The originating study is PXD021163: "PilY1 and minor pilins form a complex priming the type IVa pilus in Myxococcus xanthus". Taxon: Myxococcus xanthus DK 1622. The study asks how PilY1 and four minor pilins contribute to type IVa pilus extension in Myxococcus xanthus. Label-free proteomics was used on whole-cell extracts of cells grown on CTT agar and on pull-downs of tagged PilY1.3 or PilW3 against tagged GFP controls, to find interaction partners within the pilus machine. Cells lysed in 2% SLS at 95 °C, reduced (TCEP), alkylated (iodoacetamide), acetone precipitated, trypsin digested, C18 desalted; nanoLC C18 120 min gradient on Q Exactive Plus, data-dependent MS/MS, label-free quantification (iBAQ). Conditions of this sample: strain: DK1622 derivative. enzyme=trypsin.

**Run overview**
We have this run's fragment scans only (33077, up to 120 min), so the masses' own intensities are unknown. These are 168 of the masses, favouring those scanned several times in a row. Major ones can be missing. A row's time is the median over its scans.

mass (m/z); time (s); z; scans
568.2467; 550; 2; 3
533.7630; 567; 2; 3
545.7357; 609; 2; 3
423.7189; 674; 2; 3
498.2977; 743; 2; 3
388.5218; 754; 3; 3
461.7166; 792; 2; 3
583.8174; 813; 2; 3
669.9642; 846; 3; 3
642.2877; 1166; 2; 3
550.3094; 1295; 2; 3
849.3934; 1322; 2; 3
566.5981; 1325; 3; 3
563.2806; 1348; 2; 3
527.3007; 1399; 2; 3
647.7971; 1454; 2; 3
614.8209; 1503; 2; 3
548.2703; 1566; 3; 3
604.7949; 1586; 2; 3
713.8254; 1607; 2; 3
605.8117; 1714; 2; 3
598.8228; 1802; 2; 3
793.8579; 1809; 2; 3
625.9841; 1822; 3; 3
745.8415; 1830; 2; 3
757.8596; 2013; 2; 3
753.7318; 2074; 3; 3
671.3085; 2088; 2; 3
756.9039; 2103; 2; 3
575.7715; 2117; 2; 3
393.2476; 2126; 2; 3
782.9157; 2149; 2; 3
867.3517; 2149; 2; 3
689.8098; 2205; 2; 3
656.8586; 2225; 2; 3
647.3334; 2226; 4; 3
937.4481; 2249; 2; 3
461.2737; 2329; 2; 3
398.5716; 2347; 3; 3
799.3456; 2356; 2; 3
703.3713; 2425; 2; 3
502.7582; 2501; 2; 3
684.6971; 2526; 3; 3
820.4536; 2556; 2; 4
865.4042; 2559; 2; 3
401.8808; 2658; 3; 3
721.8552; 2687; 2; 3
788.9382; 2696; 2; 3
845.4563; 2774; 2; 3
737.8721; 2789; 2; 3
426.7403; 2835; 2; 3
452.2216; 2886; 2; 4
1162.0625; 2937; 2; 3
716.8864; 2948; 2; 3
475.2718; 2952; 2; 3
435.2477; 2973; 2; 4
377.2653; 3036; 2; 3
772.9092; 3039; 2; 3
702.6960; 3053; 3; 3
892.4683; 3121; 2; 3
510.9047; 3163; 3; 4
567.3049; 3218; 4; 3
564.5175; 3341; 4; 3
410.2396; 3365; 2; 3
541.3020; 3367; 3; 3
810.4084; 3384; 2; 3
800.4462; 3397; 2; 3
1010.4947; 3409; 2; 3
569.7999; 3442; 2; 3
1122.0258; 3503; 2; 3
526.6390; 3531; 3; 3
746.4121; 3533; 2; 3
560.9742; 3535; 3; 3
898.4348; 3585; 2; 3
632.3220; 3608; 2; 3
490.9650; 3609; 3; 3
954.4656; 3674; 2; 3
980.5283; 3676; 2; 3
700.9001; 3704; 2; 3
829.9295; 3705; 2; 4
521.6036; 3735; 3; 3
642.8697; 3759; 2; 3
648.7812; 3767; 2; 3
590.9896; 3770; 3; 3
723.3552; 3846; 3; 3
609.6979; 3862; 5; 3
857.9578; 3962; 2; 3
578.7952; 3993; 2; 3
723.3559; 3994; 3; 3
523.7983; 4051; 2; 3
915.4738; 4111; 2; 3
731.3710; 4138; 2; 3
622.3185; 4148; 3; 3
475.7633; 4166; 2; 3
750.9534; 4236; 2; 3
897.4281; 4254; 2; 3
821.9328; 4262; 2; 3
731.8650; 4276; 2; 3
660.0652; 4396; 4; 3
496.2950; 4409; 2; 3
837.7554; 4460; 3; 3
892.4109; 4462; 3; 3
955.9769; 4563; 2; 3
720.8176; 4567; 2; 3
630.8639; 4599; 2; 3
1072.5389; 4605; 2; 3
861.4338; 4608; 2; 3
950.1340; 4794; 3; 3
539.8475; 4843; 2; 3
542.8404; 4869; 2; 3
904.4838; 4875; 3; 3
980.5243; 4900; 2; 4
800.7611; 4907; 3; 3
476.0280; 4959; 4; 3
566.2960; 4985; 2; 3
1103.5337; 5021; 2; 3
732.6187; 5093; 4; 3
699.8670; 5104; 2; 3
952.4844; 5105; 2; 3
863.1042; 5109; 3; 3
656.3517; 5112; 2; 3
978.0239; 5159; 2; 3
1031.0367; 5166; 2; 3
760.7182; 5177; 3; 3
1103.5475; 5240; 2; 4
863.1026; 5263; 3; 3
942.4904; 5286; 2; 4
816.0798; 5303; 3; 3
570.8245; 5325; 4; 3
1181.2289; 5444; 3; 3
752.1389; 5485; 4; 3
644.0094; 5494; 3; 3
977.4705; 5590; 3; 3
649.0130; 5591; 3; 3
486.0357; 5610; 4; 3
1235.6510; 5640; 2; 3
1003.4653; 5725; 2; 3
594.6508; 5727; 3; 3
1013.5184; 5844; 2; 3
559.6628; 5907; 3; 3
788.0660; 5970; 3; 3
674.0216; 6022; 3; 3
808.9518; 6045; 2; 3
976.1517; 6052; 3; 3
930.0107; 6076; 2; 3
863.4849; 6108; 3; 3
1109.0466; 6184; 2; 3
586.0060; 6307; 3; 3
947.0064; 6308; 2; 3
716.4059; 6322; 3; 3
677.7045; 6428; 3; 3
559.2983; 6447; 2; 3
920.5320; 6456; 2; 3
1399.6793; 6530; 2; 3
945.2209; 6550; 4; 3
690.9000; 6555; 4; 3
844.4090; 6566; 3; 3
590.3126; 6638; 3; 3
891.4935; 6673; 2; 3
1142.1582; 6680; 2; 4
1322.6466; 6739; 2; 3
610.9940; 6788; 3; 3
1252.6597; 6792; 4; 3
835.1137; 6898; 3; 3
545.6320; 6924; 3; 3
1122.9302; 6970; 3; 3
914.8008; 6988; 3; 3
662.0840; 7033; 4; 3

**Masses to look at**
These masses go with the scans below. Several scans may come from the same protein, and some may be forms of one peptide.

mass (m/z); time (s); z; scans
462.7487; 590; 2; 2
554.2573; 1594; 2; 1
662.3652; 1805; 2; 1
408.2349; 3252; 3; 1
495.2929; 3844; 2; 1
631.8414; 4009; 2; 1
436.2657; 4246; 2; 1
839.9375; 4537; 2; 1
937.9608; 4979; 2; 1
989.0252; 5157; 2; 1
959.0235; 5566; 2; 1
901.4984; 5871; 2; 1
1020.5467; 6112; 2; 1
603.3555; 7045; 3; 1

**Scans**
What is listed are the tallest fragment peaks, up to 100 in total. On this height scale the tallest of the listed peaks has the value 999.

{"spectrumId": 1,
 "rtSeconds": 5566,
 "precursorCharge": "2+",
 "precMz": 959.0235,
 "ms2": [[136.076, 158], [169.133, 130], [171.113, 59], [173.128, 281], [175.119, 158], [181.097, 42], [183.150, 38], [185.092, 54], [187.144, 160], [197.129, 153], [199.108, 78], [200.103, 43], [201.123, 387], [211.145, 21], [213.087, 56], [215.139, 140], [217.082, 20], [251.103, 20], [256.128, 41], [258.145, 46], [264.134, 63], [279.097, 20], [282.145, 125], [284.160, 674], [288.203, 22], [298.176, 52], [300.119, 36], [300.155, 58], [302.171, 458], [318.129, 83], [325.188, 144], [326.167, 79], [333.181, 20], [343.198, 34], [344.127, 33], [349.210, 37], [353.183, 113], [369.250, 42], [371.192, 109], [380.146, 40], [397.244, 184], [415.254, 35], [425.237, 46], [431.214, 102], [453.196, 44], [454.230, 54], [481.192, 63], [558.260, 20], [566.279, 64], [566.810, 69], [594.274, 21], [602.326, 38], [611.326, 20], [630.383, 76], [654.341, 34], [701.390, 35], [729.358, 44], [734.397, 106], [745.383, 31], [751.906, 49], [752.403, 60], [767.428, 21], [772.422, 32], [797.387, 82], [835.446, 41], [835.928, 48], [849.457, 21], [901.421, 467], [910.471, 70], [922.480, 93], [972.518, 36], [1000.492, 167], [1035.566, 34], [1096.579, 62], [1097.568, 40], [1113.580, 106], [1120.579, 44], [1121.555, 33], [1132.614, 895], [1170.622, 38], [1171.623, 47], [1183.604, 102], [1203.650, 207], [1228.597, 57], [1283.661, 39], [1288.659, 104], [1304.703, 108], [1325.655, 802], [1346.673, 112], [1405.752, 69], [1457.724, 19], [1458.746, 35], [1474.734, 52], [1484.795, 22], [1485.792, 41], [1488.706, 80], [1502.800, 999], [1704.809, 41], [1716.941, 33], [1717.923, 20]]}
Sequence: TVTLPTTAPISTPYWLR, 99%
From: PIG-L family deacetylase (MXAN_6192, Q1CZ50)
Assignments: immonium Y = 136.08; internal PT-CO = 171.11; a2 = 173.13; y1 = 175.12; internal PT-H2O = 181.10; internal LP-CO = 183.15; internal PT = 199.11; b2 = 201.12; internal LP = 211.15; internal PTT-H2O = 282.15; b3-H2O = 284.16; y2 = 288.20; internal PIS = 298.18; internal PTT = 300.16; b3 = 302.17; internal PTTA = 371.19; b4-H2O = 397.24; b4 = 415.25; y9++ = 566.81; y10++ = 602.33; y5 = 734.40; y13++ = 751.91; y13++ isotope = 752.40; b8-H2O = 767.43; y6 = 835.45; y7 = 922.48; y8 = 1035.57; y9 = 1132.61; y10 = 1203.65; y11 = 1304.70; y12 = 1405.75; y13-H2O = 1484.80; y13 = 1502.80; y15 = 1716.94
Probable second peptide in the scan: ITTDYPDIVPFMTYSR/2 at m/z 959.97, with b2 = 215.14; b4 = 431.21; b5 = 594.27; y7 = 901.42; y8 = 1000.49; y9 = 1113.58; y10 = 1228.60; y11 = 1325.66

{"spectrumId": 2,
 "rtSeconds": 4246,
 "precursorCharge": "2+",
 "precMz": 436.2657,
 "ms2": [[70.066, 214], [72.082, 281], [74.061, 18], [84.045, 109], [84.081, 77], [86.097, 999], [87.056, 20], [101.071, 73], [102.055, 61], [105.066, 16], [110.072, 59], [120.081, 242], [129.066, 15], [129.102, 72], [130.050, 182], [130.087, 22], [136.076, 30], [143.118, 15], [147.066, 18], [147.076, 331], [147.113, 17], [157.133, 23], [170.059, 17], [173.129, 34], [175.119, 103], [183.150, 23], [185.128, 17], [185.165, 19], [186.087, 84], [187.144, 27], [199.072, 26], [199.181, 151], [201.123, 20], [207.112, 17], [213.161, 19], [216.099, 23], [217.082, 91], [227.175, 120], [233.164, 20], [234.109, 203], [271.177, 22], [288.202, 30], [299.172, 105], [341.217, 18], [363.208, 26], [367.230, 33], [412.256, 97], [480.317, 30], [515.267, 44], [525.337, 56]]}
Sequence: LLANILSQ, 99%
From: PIG-L family deacetylase (MXAN_6192, Q1CZ50)
Assignments: immonium Q-NH3 = 84.05; immonium L/I = 86.10; immonium N = 87.06; immonium Q = 101.07; y1-H2O = 129.07; y1-NH3 = 130.05; y1 = 147.08; internal LA-CO = 157.13; internal LS-CO = 173.13; internal LA = 185.13; internal AN = 186.09; a2 = 199.18; internal LS = 201.12; y2-H2O = 216.10; y2-NH3 = 217.08; b2 = 227.18; y2 = 234.11; internal LAN = 299.17; internal NIL = 341.22; b4 = 412.26; b5 = 525.34

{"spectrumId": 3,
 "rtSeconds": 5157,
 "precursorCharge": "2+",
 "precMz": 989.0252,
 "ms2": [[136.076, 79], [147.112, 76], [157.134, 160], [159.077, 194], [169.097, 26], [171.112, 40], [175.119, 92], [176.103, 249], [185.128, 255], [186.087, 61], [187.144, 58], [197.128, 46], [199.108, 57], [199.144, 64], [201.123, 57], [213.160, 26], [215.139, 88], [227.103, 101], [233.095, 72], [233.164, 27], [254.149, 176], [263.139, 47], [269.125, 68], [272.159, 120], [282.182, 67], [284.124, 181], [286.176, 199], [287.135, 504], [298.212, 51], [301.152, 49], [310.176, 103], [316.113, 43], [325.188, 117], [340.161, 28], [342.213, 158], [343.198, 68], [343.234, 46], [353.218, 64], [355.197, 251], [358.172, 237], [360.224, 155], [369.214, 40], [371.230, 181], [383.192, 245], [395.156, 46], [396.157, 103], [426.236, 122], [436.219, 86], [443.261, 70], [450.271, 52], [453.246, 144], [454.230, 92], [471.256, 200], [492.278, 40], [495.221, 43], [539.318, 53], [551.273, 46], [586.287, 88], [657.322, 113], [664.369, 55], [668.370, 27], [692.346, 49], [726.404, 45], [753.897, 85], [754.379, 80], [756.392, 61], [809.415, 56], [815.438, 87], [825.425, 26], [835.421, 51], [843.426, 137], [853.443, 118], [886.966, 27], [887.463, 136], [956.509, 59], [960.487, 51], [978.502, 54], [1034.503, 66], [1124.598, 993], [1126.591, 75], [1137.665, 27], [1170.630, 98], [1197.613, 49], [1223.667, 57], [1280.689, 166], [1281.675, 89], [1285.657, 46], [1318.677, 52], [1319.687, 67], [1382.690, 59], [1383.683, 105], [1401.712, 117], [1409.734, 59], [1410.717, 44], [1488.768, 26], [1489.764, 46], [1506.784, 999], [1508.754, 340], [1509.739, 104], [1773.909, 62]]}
Sequence: ALTGQPEGVPALSVAFEYK, 99%
From: PIG-L family deacetylase (MXAN_6192, Q1CZ50)
Assignments: immonium Y = 136.08; y1 = 147.11; a2 = 157.13; internal TG = 159.08; internal PA = 169.10; internal VA = 171.11; b2 = 185.13; internal GQ = 186.09; internal LT-CO = 187.14; internal VP = 197.13; internal PE-CO = 199.11; internal LS = 201.12; internal LT = 215.14; internal PE = 227.10; internal GVP = 254.15; internal TGQ-H2O = 269.13; internal LTG = 272.16; internal PAL = 282.18; internal PEG = 284.12; b3 = 286.18; internal TGQ = 287.14; y2 = 310.18; b4-H2O = 325.19; b4 = 343.20; internal PALS = 369.21; internal ALSV = 371.23; internal PEGV = 383.19; a5 = 443.26; b5-H2O = 453.25; b5-NH3 = 454.23; b5 = 471.26; internal PALSVA = 539.32; y4 = 586.29; y5 = 657.32; y14++ = 753.90; b8 = 754.38; y6 = 756.39; y15-NH3++ = 809.42; y7 = 843.43; b9 = 853.44; y8 = 956.51; y10 = 1124.60; y11 = 1223.67; y12 = 1280.69; y13 = 1409.73; y14-H2O = 1488.77; y14-NH3 = 1489.76; y14 = 1506.78

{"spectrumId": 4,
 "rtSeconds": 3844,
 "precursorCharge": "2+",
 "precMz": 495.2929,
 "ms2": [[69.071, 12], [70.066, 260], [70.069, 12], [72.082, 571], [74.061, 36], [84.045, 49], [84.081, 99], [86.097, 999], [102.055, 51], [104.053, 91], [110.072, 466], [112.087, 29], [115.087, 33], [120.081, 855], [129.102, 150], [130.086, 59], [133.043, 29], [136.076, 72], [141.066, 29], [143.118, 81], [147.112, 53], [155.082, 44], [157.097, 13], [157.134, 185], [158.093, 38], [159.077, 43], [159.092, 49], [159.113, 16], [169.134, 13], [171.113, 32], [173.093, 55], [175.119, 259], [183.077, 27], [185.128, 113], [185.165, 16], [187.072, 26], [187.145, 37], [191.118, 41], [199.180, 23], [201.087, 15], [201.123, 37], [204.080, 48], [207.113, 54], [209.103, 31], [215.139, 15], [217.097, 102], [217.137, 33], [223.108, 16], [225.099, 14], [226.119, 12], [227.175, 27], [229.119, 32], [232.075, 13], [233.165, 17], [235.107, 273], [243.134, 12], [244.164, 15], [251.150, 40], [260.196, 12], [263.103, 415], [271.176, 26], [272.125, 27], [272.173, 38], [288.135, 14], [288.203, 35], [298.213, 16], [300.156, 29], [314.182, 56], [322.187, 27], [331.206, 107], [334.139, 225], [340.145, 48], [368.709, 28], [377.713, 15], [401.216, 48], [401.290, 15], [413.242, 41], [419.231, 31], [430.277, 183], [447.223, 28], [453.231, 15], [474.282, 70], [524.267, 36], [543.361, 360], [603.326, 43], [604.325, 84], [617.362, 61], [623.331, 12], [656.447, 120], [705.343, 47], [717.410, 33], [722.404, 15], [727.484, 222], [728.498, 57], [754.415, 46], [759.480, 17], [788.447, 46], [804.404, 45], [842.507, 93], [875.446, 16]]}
Sequence: FDAILVGVR, 99%
From: PIG-L family deacetylase (MXAN_6192, Q1CZ50)
Assignments: immonium V = 72.08; immonium L/I = 86.10; immonium R-NH3 = 112.09; immonium F = 120.08; internal VG-CO = 129.10; internal VG = 157.10; internal AI-CO = 157.13; y1-NH3 = 158.09; internal DA-CO = 159.08; y1 = 175.12; internal AI = 185.13; internal DA = 187.07; internal IL-CO = 199.18; internal IL = 227.18; a2 = 235.11; b2 = 263.10; internal AIL = 298.21; internal DAI = 300.16; y3-NH3 = 314.18; y3 = 331.21; b3 = 334.14; y8-NH3++ = 413.24; a4 = 419.23; y4 = 430.28; b4 = 447.22; y5 = 543.36; y6 = 656.45; y7 = 727.48; y8 = 842.51

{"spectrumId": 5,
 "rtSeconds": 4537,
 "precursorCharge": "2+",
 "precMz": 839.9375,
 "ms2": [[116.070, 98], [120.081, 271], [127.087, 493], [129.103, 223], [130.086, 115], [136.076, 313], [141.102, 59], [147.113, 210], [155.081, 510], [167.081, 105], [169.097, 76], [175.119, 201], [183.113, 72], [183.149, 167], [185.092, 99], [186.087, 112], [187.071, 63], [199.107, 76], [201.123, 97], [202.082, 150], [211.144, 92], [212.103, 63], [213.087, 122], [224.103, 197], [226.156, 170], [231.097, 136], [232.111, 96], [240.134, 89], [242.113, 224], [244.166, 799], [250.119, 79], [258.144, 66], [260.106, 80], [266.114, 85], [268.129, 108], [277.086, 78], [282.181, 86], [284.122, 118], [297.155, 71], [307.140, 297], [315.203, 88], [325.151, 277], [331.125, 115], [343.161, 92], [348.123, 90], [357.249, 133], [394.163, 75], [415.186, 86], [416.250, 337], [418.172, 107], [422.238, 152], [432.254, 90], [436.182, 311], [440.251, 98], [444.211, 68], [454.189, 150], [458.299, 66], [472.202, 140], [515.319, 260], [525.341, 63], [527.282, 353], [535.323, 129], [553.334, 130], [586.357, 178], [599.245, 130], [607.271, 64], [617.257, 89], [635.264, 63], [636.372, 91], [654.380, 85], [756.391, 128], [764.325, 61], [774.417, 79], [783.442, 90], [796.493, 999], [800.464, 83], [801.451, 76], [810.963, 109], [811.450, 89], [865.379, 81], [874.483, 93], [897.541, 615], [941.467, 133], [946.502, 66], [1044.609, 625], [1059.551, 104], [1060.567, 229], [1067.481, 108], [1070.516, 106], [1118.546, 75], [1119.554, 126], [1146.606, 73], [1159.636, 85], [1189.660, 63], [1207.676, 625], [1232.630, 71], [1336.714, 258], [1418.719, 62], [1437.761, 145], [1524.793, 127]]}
Sequence: GPSTEYFTPLAGTLPK, 99%
From: PIG-L family deacetylase (MXAN_6192, Q1CZ50)
Assignments: immonium F = 120.08; a2 = 127.09; y1-H2O = 129.10; y1-NH3 = 130.09; immonium Y = 136.08; y1 = 147.11; b2 = 155.08; internal PS-H2O = 167.08; internal PL-CO = 183.15; internal PS = 185.09; internal TP = 199.11; internal PL = 211.14; internal TE-H2O = 213.09; b3-H2O = 224.10; y2-H2O = 226.16; internal TE = 231.10; b3 = 242.11; y2 = 244.17; internal PLA = 282.18; b4-H2O = 325.15; b4 = 343.16; y3 = 357.25; internal TEY = 394.16; internal PLAGT = 440.25; a5 = 444.21; b5-H2O = 454.19; y4 = 458.30; b5 = 472.20; y5 = 515.32; internal PLAGTL = 553.33; y6 = 586.36; a6 = 607.27; b6-H2O = 617.26; b6 = 635.26; b7-H2O = 764.33; y8 = 796.49; b8-H2O = 865.38; y9 = 897.54; y10 = 1044.61; y11-H2O = 1189.66; y11 = 1207.68; y12 = 1336.71; y13 = 1437.76; y14 = 1524.79
Probable second peptide in the scan: VTGLDVNMSYAANLENATQPDAPK/3 at m/z 840.41, with b2 = 201.12; b3 = 258.14; y3 = 315.20; y5 = 527.28; y7 = 756.39; y9 = 941.47; y10 = 1070.52

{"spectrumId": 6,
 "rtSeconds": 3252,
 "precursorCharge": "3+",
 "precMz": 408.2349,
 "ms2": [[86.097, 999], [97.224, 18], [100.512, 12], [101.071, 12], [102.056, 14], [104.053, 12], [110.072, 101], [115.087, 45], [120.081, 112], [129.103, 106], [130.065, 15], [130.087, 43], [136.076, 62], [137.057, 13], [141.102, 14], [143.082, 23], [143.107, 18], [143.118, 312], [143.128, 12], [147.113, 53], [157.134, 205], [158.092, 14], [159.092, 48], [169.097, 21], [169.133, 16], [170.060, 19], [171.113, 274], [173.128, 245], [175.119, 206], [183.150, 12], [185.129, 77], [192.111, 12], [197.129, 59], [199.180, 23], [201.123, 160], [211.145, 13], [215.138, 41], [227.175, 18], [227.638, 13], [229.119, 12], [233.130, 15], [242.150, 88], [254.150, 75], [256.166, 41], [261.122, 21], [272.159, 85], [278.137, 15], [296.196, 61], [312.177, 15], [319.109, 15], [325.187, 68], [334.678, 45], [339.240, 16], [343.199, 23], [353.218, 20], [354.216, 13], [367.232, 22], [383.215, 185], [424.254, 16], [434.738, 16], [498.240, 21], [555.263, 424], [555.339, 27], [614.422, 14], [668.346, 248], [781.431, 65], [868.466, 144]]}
Sequence: VAALSLLGDAHR, 50%; else VAALSLIGDAHR, 50%
From: HEAT repeat domain-containing protein (HNV28_24855, A0A7Y4MUE9)
Assignments (best match): immonium L/I = 86.10; immonium H = 110.07; internal AA-CO = 115.09; internal AA = 143.08; a2 = 143.12; internal AL-CO = 157.13; y1-NH3 = 158.09; b2 = 171.11; internal LS-CO = 173.13; y1 = 175.12; internal AL = 185.13; y3++ = 192.11; internal LL-CO = 199.18; internal LS = 201.12; internal LL = 227.18; b3 = 242.15; internal ALS-H2O = 254.15; internal AAL = 256.17; internal ALS = 272.16; y5++ = 278.14; y2 = 312.18; y6++ = 334.68; internal AALS = 343.20; y3 = 383.22; b5-H2O = 424.25; y8++ = 434.74; y4 = 498.24; y5 = 555.26; y6 = 668.35; y7 = 781.43; y8 = 868.47

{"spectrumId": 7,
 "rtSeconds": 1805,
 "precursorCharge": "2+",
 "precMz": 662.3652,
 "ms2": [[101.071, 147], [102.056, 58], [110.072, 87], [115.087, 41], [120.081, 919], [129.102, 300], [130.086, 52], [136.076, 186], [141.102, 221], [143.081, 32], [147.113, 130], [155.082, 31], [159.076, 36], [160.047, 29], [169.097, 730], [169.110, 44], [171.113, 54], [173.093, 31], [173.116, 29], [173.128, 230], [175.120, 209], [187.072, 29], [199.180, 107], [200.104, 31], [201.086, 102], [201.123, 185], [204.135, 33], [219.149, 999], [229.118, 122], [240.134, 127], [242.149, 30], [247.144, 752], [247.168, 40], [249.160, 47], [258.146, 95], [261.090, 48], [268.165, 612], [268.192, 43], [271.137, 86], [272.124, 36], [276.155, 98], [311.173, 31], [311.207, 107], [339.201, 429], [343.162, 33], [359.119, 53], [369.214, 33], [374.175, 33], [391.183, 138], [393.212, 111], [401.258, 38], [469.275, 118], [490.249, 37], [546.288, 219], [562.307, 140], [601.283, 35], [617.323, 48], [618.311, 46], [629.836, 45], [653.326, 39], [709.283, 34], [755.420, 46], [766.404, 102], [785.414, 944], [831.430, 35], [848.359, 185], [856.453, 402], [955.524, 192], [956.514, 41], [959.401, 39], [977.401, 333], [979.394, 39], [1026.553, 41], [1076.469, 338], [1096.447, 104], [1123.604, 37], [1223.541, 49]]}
Sequence: TVPAVAPAAPSASGK, 99%
From: Cytochrome c family protein (MXAN_1611, Q1DBW0)
Assignments: y1-H2O = 129.10; y1-NH3 = 130.09; y1 = 147.11; a2 = 173.13; b2 = 201.12; y2 = 204.14; internal APA = 240.13; internal AVA = 242.15; internal VPA = 268.17; internal APAA = 311.17; internal PAVA = 339.20; internal PSAS = 343.16; b4 = 369.21; y9++ = 393.21; y6 = 546.29; y13++ = 562.31; y7 = 617.32; y9 = 785.41; y10 = 856.45; y11 = 955.52; y12 = 1026.55; y13 = 1123.60

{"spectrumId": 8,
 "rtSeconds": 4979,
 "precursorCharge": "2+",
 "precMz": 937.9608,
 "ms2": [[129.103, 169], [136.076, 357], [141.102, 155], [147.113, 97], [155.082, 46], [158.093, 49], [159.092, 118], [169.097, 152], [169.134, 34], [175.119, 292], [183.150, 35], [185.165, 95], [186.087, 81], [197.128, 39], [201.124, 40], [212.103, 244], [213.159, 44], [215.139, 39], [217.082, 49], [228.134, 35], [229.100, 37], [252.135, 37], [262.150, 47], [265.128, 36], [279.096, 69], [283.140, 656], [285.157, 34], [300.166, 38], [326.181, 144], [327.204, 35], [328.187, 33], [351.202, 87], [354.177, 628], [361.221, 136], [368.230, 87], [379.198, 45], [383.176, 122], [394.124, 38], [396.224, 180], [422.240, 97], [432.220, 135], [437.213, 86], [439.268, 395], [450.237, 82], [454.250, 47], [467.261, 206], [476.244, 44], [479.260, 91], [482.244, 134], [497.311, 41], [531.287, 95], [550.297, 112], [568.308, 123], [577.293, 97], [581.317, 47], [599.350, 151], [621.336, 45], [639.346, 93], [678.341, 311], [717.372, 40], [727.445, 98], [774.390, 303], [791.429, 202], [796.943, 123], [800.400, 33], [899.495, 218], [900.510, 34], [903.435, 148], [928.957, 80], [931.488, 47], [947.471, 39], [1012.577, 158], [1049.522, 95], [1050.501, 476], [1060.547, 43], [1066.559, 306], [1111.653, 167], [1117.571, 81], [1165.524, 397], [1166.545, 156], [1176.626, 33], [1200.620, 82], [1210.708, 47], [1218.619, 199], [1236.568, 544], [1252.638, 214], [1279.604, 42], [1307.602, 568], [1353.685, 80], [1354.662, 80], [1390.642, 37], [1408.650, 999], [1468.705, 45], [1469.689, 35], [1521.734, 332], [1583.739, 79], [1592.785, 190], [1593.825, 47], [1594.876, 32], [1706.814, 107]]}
Sequence: APNALTAADFEGWVQER, 90%
From: PIG-L family deacetylase (MXAN_6192, Q1CZ50)
Assignments: a2 = 141.10; y1-NH3 = 158.09; immonium W = 159.09; b2 = 169.10; y1 = 175.12; internal NA = 186.09; internal LT-H2O = 197.13; internal PN = 212.10; internal LT = 215.14; internal VQ = 228.13; b3-H2O = 265.13; b3 = 283.14; a4 = 326.18; b4 = 354.18; internal PNAL = 396.22; y3 = 432.22; a5 = 439.27; b5-NH3 = 450.24; b5 = 467.26; y4 = 531.29; b6-H2O = 550.30; b6 = 568.31; b7-H2O = 621.34; b7 = 639.35; y5 = 717.37; y6 = 774.39; y7 = 903.44; p-H2O++ = 928.96; y8 = 1050.50; y9 = 1165.52; y10 = 1236.57; y11 = 1307.60; y12-H2O = 1390.64; y12 = 1408.65; y13 = 1521.73; y14 = 1592.79; y15 = 1706.81
Probable second peptide in the scan: GAYDDTWQFITTDVSR/2 at m/z 937.93, with y2 = 262.15; y3 = 361.22; y4 = 476.24; y5 = 577.29; y6 = 678.34; y7 = 791.43; y9 = 1066.56; y10 = 1252.64; y11 = 1353.69; y12 = 1468.71; y13 = 1583.74

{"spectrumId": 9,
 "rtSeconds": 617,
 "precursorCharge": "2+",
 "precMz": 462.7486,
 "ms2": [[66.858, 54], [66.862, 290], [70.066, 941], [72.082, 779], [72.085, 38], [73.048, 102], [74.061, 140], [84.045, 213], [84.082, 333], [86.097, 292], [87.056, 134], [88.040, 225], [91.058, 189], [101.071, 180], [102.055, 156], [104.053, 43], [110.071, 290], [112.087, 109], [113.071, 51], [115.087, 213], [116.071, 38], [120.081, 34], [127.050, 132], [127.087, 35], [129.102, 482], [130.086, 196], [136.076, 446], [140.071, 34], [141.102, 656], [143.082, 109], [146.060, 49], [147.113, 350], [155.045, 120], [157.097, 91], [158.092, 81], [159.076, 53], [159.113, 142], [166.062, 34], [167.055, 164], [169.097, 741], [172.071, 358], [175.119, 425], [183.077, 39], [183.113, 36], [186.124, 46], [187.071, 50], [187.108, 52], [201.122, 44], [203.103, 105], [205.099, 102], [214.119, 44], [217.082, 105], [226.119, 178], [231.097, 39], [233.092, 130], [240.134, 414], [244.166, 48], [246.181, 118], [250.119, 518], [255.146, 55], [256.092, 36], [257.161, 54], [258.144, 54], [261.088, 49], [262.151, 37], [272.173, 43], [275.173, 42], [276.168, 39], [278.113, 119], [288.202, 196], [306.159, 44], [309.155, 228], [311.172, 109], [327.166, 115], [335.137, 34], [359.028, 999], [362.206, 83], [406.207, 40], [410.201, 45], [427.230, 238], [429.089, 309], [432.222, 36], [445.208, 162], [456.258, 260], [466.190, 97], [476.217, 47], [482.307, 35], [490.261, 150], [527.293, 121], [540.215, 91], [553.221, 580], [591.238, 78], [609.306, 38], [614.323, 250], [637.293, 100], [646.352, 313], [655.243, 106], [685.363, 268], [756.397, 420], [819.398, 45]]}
Sequence: APAASAPSPR, 99%
From: Cytochrome c family protein (MXAN_1611, Q1DBW0)
Assignments: immonium P = 70.07; immonium R-NH3 = 112.09; a2 = 141.10; y1-NH3 = 158.09; b2 = 169.10; y1 = 175.12; b3 = 240.13; y2-NH3 = 255.15; y2 = 272.17; b4 = 311.17; internal PAAS = 327.17; y9++ = 427.23; y4 = 456.26; y5 = 527.29; y6 = 614.32; y7 = 685.36; y8 = 756.40

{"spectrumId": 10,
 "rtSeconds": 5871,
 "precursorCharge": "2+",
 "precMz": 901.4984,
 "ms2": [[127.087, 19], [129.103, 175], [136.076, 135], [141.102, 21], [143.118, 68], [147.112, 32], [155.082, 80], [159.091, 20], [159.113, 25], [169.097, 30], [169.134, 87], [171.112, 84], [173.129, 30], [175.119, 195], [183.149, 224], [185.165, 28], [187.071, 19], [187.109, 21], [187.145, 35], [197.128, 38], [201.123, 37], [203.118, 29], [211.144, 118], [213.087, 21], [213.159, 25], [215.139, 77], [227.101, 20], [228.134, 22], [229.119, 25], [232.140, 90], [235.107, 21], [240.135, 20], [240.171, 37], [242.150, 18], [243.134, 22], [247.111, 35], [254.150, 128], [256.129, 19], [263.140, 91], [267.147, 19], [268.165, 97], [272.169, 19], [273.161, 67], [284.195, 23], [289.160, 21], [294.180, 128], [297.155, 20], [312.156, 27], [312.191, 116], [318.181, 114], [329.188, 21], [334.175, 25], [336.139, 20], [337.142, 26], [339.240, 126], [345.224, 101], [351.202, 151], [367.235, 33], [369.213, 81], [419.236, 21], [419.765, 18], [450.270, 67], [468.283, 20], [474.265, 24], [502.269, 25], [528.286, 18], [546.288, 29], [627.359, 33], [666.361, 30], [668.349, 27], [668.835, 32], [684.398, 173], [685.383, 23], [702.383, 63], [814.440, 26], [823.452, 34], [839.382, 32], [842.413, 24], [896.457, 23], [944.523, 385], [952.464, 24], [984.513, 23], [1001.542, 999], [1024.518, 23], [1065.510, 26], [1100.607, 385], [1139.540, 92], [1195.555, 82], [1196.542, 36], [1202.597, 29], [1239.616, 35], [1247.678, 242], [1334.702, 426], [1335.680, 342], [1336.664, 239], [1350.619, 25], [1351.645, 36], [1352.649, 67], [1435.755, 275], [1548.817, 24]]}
Sequence: VGPLTSFVGPYPLEIGR, 99%
From: PIG-L family deacetylase (MXAN_6192, Q1CZ50)
Assignments: internal GP-CO = 127.09; a2 = 129.10; immonium Y = 136.08; internal IG-CO = 143.12; internal GP = 155.08; internal IG = 171.11; y1 = 175.12; internal PL-CO = 183.15; internal LT-CO = 187.15; internal LT-H2O = 197.13; internal PL = 211.14; internal LT = 215.14; y2 = 232.14; internal SF = 235.11; internal LE = 243.13; b3 = 254.15; internal GPL = 268.17; internal PLT-H2O = 294.18; internal PLT = 312.19; internal SFV = 334.18; a4 = 339.24; y3 = 345.22; b4 = 367.24; internal GPLT = 369.21; b5-H2O = 450.27; b5 = 468.28; y4 = 474.27; y6 = 684.40; b7 = 702.38; y15-H2O++ = 814.44; y15++ = 823.45; y8 = 944.52; y9-NH3 = 984.51; y9 = 1001.54; y10 = 1100.61; y11 = 1247.68; y12 = 1334.70; y13 = 1435.76

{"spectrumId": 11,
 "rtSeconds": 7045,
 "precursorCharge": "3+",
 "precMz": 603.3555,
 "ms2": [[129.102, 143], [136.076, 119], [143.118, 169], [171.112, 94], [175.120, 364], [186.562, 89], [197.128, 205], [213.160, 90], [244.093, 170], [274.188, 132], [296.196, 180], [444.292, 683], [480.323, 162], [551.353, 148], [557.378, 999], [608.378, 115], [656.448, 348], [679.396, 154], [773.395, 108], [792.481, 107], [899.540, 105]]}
Sequence: AVPVVLAAGMDQVLGIVR, 90%
From: PIG-L family deacetylase (MXAN_6192, Q1CZ50)
Assignments: a2 = 143.12; b2 = 171.11; y1 = 175.12; internal VP = 197.13; internal VL = 213.16; internal DQ = 244.09; y2 = 274.19; internal VPV = 296.20; y4 = 444.29; internal PVVLAA = 551.35; y5 = 557.38; y6 = 656.45; y8 = 899.54

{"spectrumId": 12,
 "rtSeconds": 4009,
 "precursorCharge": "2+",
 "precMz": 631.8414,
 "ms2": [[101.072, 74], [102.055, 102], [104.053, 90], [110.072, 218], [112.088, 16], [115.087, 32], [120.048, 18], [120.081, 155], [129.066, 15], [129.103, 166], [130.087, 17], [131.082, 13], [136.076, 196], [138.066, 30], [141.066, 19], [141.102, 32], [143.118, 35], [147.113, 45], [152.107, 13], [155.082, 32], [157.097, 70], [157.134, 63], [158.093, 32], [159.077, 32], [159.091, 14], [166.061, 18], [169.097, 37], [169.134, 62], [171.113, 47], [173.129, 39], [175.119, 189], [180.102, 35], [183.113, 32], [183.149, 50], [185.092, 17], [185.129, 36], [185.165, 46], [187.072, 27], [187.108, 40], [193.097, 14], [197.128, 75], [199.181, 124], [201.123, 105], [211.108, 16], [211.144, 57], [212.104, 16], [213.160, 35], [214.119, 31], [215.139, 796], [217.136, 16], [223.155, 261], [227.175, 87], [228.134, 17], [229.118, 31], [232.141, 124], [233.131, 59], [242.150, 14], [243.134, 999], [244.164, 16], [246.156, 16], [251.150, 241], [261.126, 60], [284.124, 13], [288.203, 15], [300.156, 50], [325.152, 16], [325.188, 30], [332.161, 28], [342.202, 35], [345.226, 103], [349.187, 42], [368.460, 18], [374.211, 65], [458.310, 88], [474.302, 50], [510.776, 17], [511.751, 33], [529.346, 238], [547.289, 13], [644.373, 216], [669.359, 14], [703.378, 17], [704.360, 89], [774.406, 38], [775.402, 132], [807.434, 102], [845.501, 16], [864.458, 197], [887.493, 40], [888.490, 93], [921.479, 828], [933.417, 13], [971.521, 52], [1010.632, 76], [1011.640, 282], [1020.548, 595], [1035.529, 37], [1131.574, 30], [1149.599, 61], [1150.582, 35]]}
Sequence: LEVGGYDALLGR, 99%
From: PIG-L family deacetylase (MXAN_6192, Q1CZ50)
Assignments: immonium E = 102.06; immonium R-NH3 = 112.09; internal VG-CO = 129.10; immonium Y = 136.08; internal LG-CO = 143.12; internal VG = 157.10; internal AL-CO = 157.13; y1-NH3 = 158.09; internal DA-CO = 159.08; internal LG = 171.11; y1 = 175.12; internal AL = 185.13; internal DA = 187.07; internal LL-CO = 199.18; internal EV-CO = 201.12; internal EV-H2O = 211.11; internal VGG = 214.12; a2 = 215.14; internal LL = 227.18; internal EV = 229.12; y2 = 232.14; b2 = 243.13; internal DAL = 300.16; b3 = 342.20; y3 = 345.23; y4 = 458.31; y10++ = 510.78; y5 = 529.35; y6 = 644.37; y7 = 807.43; y8 = 864.46; y9 = 921.48; y10 = 1020.55; y11-H2O = 1131.57; y11 = 1149.60

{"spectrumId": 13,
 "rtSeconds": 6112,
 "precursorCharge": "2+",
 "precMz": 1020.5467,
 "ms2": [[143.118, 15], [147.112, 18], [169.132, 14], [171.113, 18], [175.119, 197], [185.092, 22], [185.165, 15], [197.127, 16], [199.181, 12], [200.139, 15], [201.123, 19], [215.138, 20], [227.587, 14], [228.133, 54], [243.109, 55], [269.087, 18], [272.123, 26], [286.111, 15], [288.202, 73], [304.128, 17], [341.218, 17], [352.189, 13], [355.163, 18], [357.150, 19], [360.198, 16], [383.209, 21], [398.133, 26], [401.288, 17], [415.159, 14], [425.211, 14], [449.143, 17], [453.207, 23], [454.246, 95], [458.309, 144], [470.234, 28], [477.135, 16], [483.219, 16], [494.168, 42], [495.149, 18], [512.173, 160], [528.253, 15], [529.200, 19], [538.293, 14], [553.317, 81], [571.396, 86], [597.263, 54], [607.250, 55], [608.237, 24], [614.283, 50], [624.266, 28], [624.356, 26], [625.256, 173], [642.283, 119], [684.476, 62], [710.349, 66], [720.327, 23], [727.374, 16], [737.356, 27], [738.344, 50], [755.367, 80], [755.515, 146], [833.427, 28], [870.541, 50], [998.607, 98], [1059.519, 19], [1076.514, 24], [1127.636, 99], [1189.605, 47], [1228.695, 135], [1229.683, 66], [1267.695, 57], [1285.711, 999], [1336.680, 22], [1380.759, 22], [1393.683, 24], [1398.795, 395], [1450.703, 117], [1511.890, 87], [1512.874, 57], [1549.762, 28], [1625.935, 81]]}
Sequence: GDGGQNLIGTEQDALLGLIR, 90%
From: PIG-L family deacetylase (MXAN_6192, Q1CZ50)
Assignments: internal IG-CO = 143.12; internal IG = 171.11; y1 = 175.12; internal NL-CO = 200.14; internal NL = 228.13; internal QN = 243.11; b4-H2O = 269.09; y2 = 288.20; internal NLI = 341.22; internal GGQN = 357.15; b5-NH3 = 398.13; y3 = 401.29; b5 = 415.16; y4 = 458.31; b6-NH3 = 512.17; b6 = 529.20; y5 = 571.40; b7-H2O = 624.27; b7-NH3 = 625.26; b7 = 642.28; y6 = 684.48; a8 = 727.37; b8-H2O = 737.36; b8-NH3 = 738.34; b8 = 755.37; y7 = 755.52; y8 = 870.54; y9 = 998.61; y10 = 1127.64; y11 = 1228.70; y12-H2O = 1267.70; y12 = 1285.71; y13 = 1398.80; y14 = 1511.89; y15 = 1625.94

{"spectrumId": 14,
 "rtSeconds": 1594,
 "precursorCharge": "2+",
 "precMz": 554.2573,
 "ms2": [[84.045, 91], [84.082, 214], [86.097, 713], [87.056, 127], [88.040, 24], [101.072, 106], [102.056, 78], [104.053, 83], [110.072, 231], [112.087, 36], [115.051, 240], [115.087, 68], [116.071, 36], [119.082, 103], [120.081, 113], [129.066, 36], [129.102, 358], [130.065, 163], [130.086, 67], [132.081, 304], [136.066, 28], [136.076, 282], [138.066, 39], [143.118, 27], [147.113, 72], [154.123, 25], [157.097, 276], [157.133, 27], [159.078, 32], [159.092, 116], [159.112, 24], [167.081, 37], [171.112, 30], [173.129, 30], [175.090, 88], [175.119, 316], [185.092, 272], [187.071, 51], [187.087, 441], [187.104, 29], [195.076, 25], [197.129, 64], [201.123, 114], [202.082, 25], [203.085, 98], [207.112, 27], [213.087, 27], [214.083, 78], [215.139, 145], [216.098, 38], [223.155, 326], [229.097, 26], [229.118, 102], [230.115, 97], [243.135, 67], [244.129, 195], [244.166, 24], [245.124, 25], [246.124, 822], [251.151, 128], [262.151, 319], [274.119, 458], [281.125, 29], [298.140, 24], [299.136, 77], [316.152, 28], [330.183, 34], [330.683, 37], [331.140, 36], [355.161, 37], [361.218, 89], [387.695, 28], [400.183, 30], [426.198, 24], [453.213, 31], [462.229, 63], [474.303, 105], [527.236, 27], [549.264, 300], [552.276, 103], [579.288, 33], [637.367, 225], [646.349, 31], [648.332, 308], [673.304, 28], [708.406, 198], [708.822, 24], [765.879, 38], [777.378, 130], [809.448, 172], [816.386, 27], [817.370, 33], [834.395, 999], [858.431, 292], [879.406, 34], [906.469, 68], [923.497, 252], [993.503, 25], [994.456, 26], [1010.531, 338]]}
Sequence: SWGEVSAESR, 99%
From: PIG-L family deacetylase (MXAN_6192, Q1CZ50)
Assignments: immonium E-H2O = 84.05; immonium E = 102.06; immonium R-NH3 = 112.09; immonium W = 159.09; y1 = 175.12; y2-NH3 = 245.12; a2 = 246.12; y2 = 262.15; b2 = 274.12; internal EVS-H2O = 298.14; internal EVS = 316.15; b3 = 331.14; y4 = 462.23; y5 = 549.26; y6 = 648.33; y7 = 777.38; y8-H2O = 816.39; y8-NH3 = 817.37; y8 = 834.40

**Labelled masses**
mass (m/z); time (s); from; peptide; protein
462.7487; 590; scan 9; APAASAPSPR; Cytochrome c family protein (Q1DBW0)
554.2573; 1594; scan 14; SWGEVSAESR; PIG-L family deacetylase (Q1CZ50)
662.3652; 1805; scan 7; TVPAVAPAAPSASGK; Cytochrome c family protein (Q1DBW0)
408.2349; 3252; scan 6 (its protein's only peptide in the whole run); VAALSLLGDAHR (I or L uncertain); HEAT repeat domain-containing protein (A0A7Y4MUE9) (rests on one peptide)
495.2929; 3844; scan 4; FDAILVGVR; PIG-L family deacetylase (Q1CZ50)
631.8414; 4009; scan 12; LEVGGYDALLGR; PIG-L family deacetylase (Q1CZ50)
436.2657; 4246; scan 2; LLANILSQ; PIG-L family deacetylase (Q1CZ50)
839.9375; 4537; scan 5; GPSTEYFTPLAGTLPK; PIG-L family deacetylase (Q1CZ50)
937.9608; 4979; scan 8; APNALTAADFEGWVQER; PIG-L family deacetylase (Q1CZ50)
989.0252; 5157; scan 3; ALTGQPEGVPALSVAFEYK; PIG-L family deacetylase (Q1CZ50)
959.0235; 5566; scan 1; TVTLPTTAPISTPYWLR; PIG-L family deacetylase (Q1CZ50)
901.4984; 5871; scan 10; VGPLTSFVGPYPLEIGR; PIG-L family deacetylase (Q1CZ50)
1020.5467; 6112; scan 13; GDGGQNLIGTEQDALLGLIR; PIG-L family deacetylase (Q1CZ50)
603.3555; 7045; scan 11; AVPVVLAAGMDQVLGIVR; PIG-L family deacetylase (Q1CZ50)

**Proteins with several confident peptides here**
- Scans 1, 2, 3, 4, 5, 8, 10, 11, 12, 13 and 14: 11 peptides of PIG-L family deacetylase (MXAN_6192, Q1CZ50). These scans cover residues 101-120, 247-268, 283-298, 436-452, 468-486, 538-555, 683-691, 726-742, 764-780 and 841-848 of its 848 residues.
- Scans 7 and 9: 2 peptides of Cytochrome c family protein (MXAN_1611, Q1DBW0). These scans cover residues 27-36 and 310-324 of its 324 residues.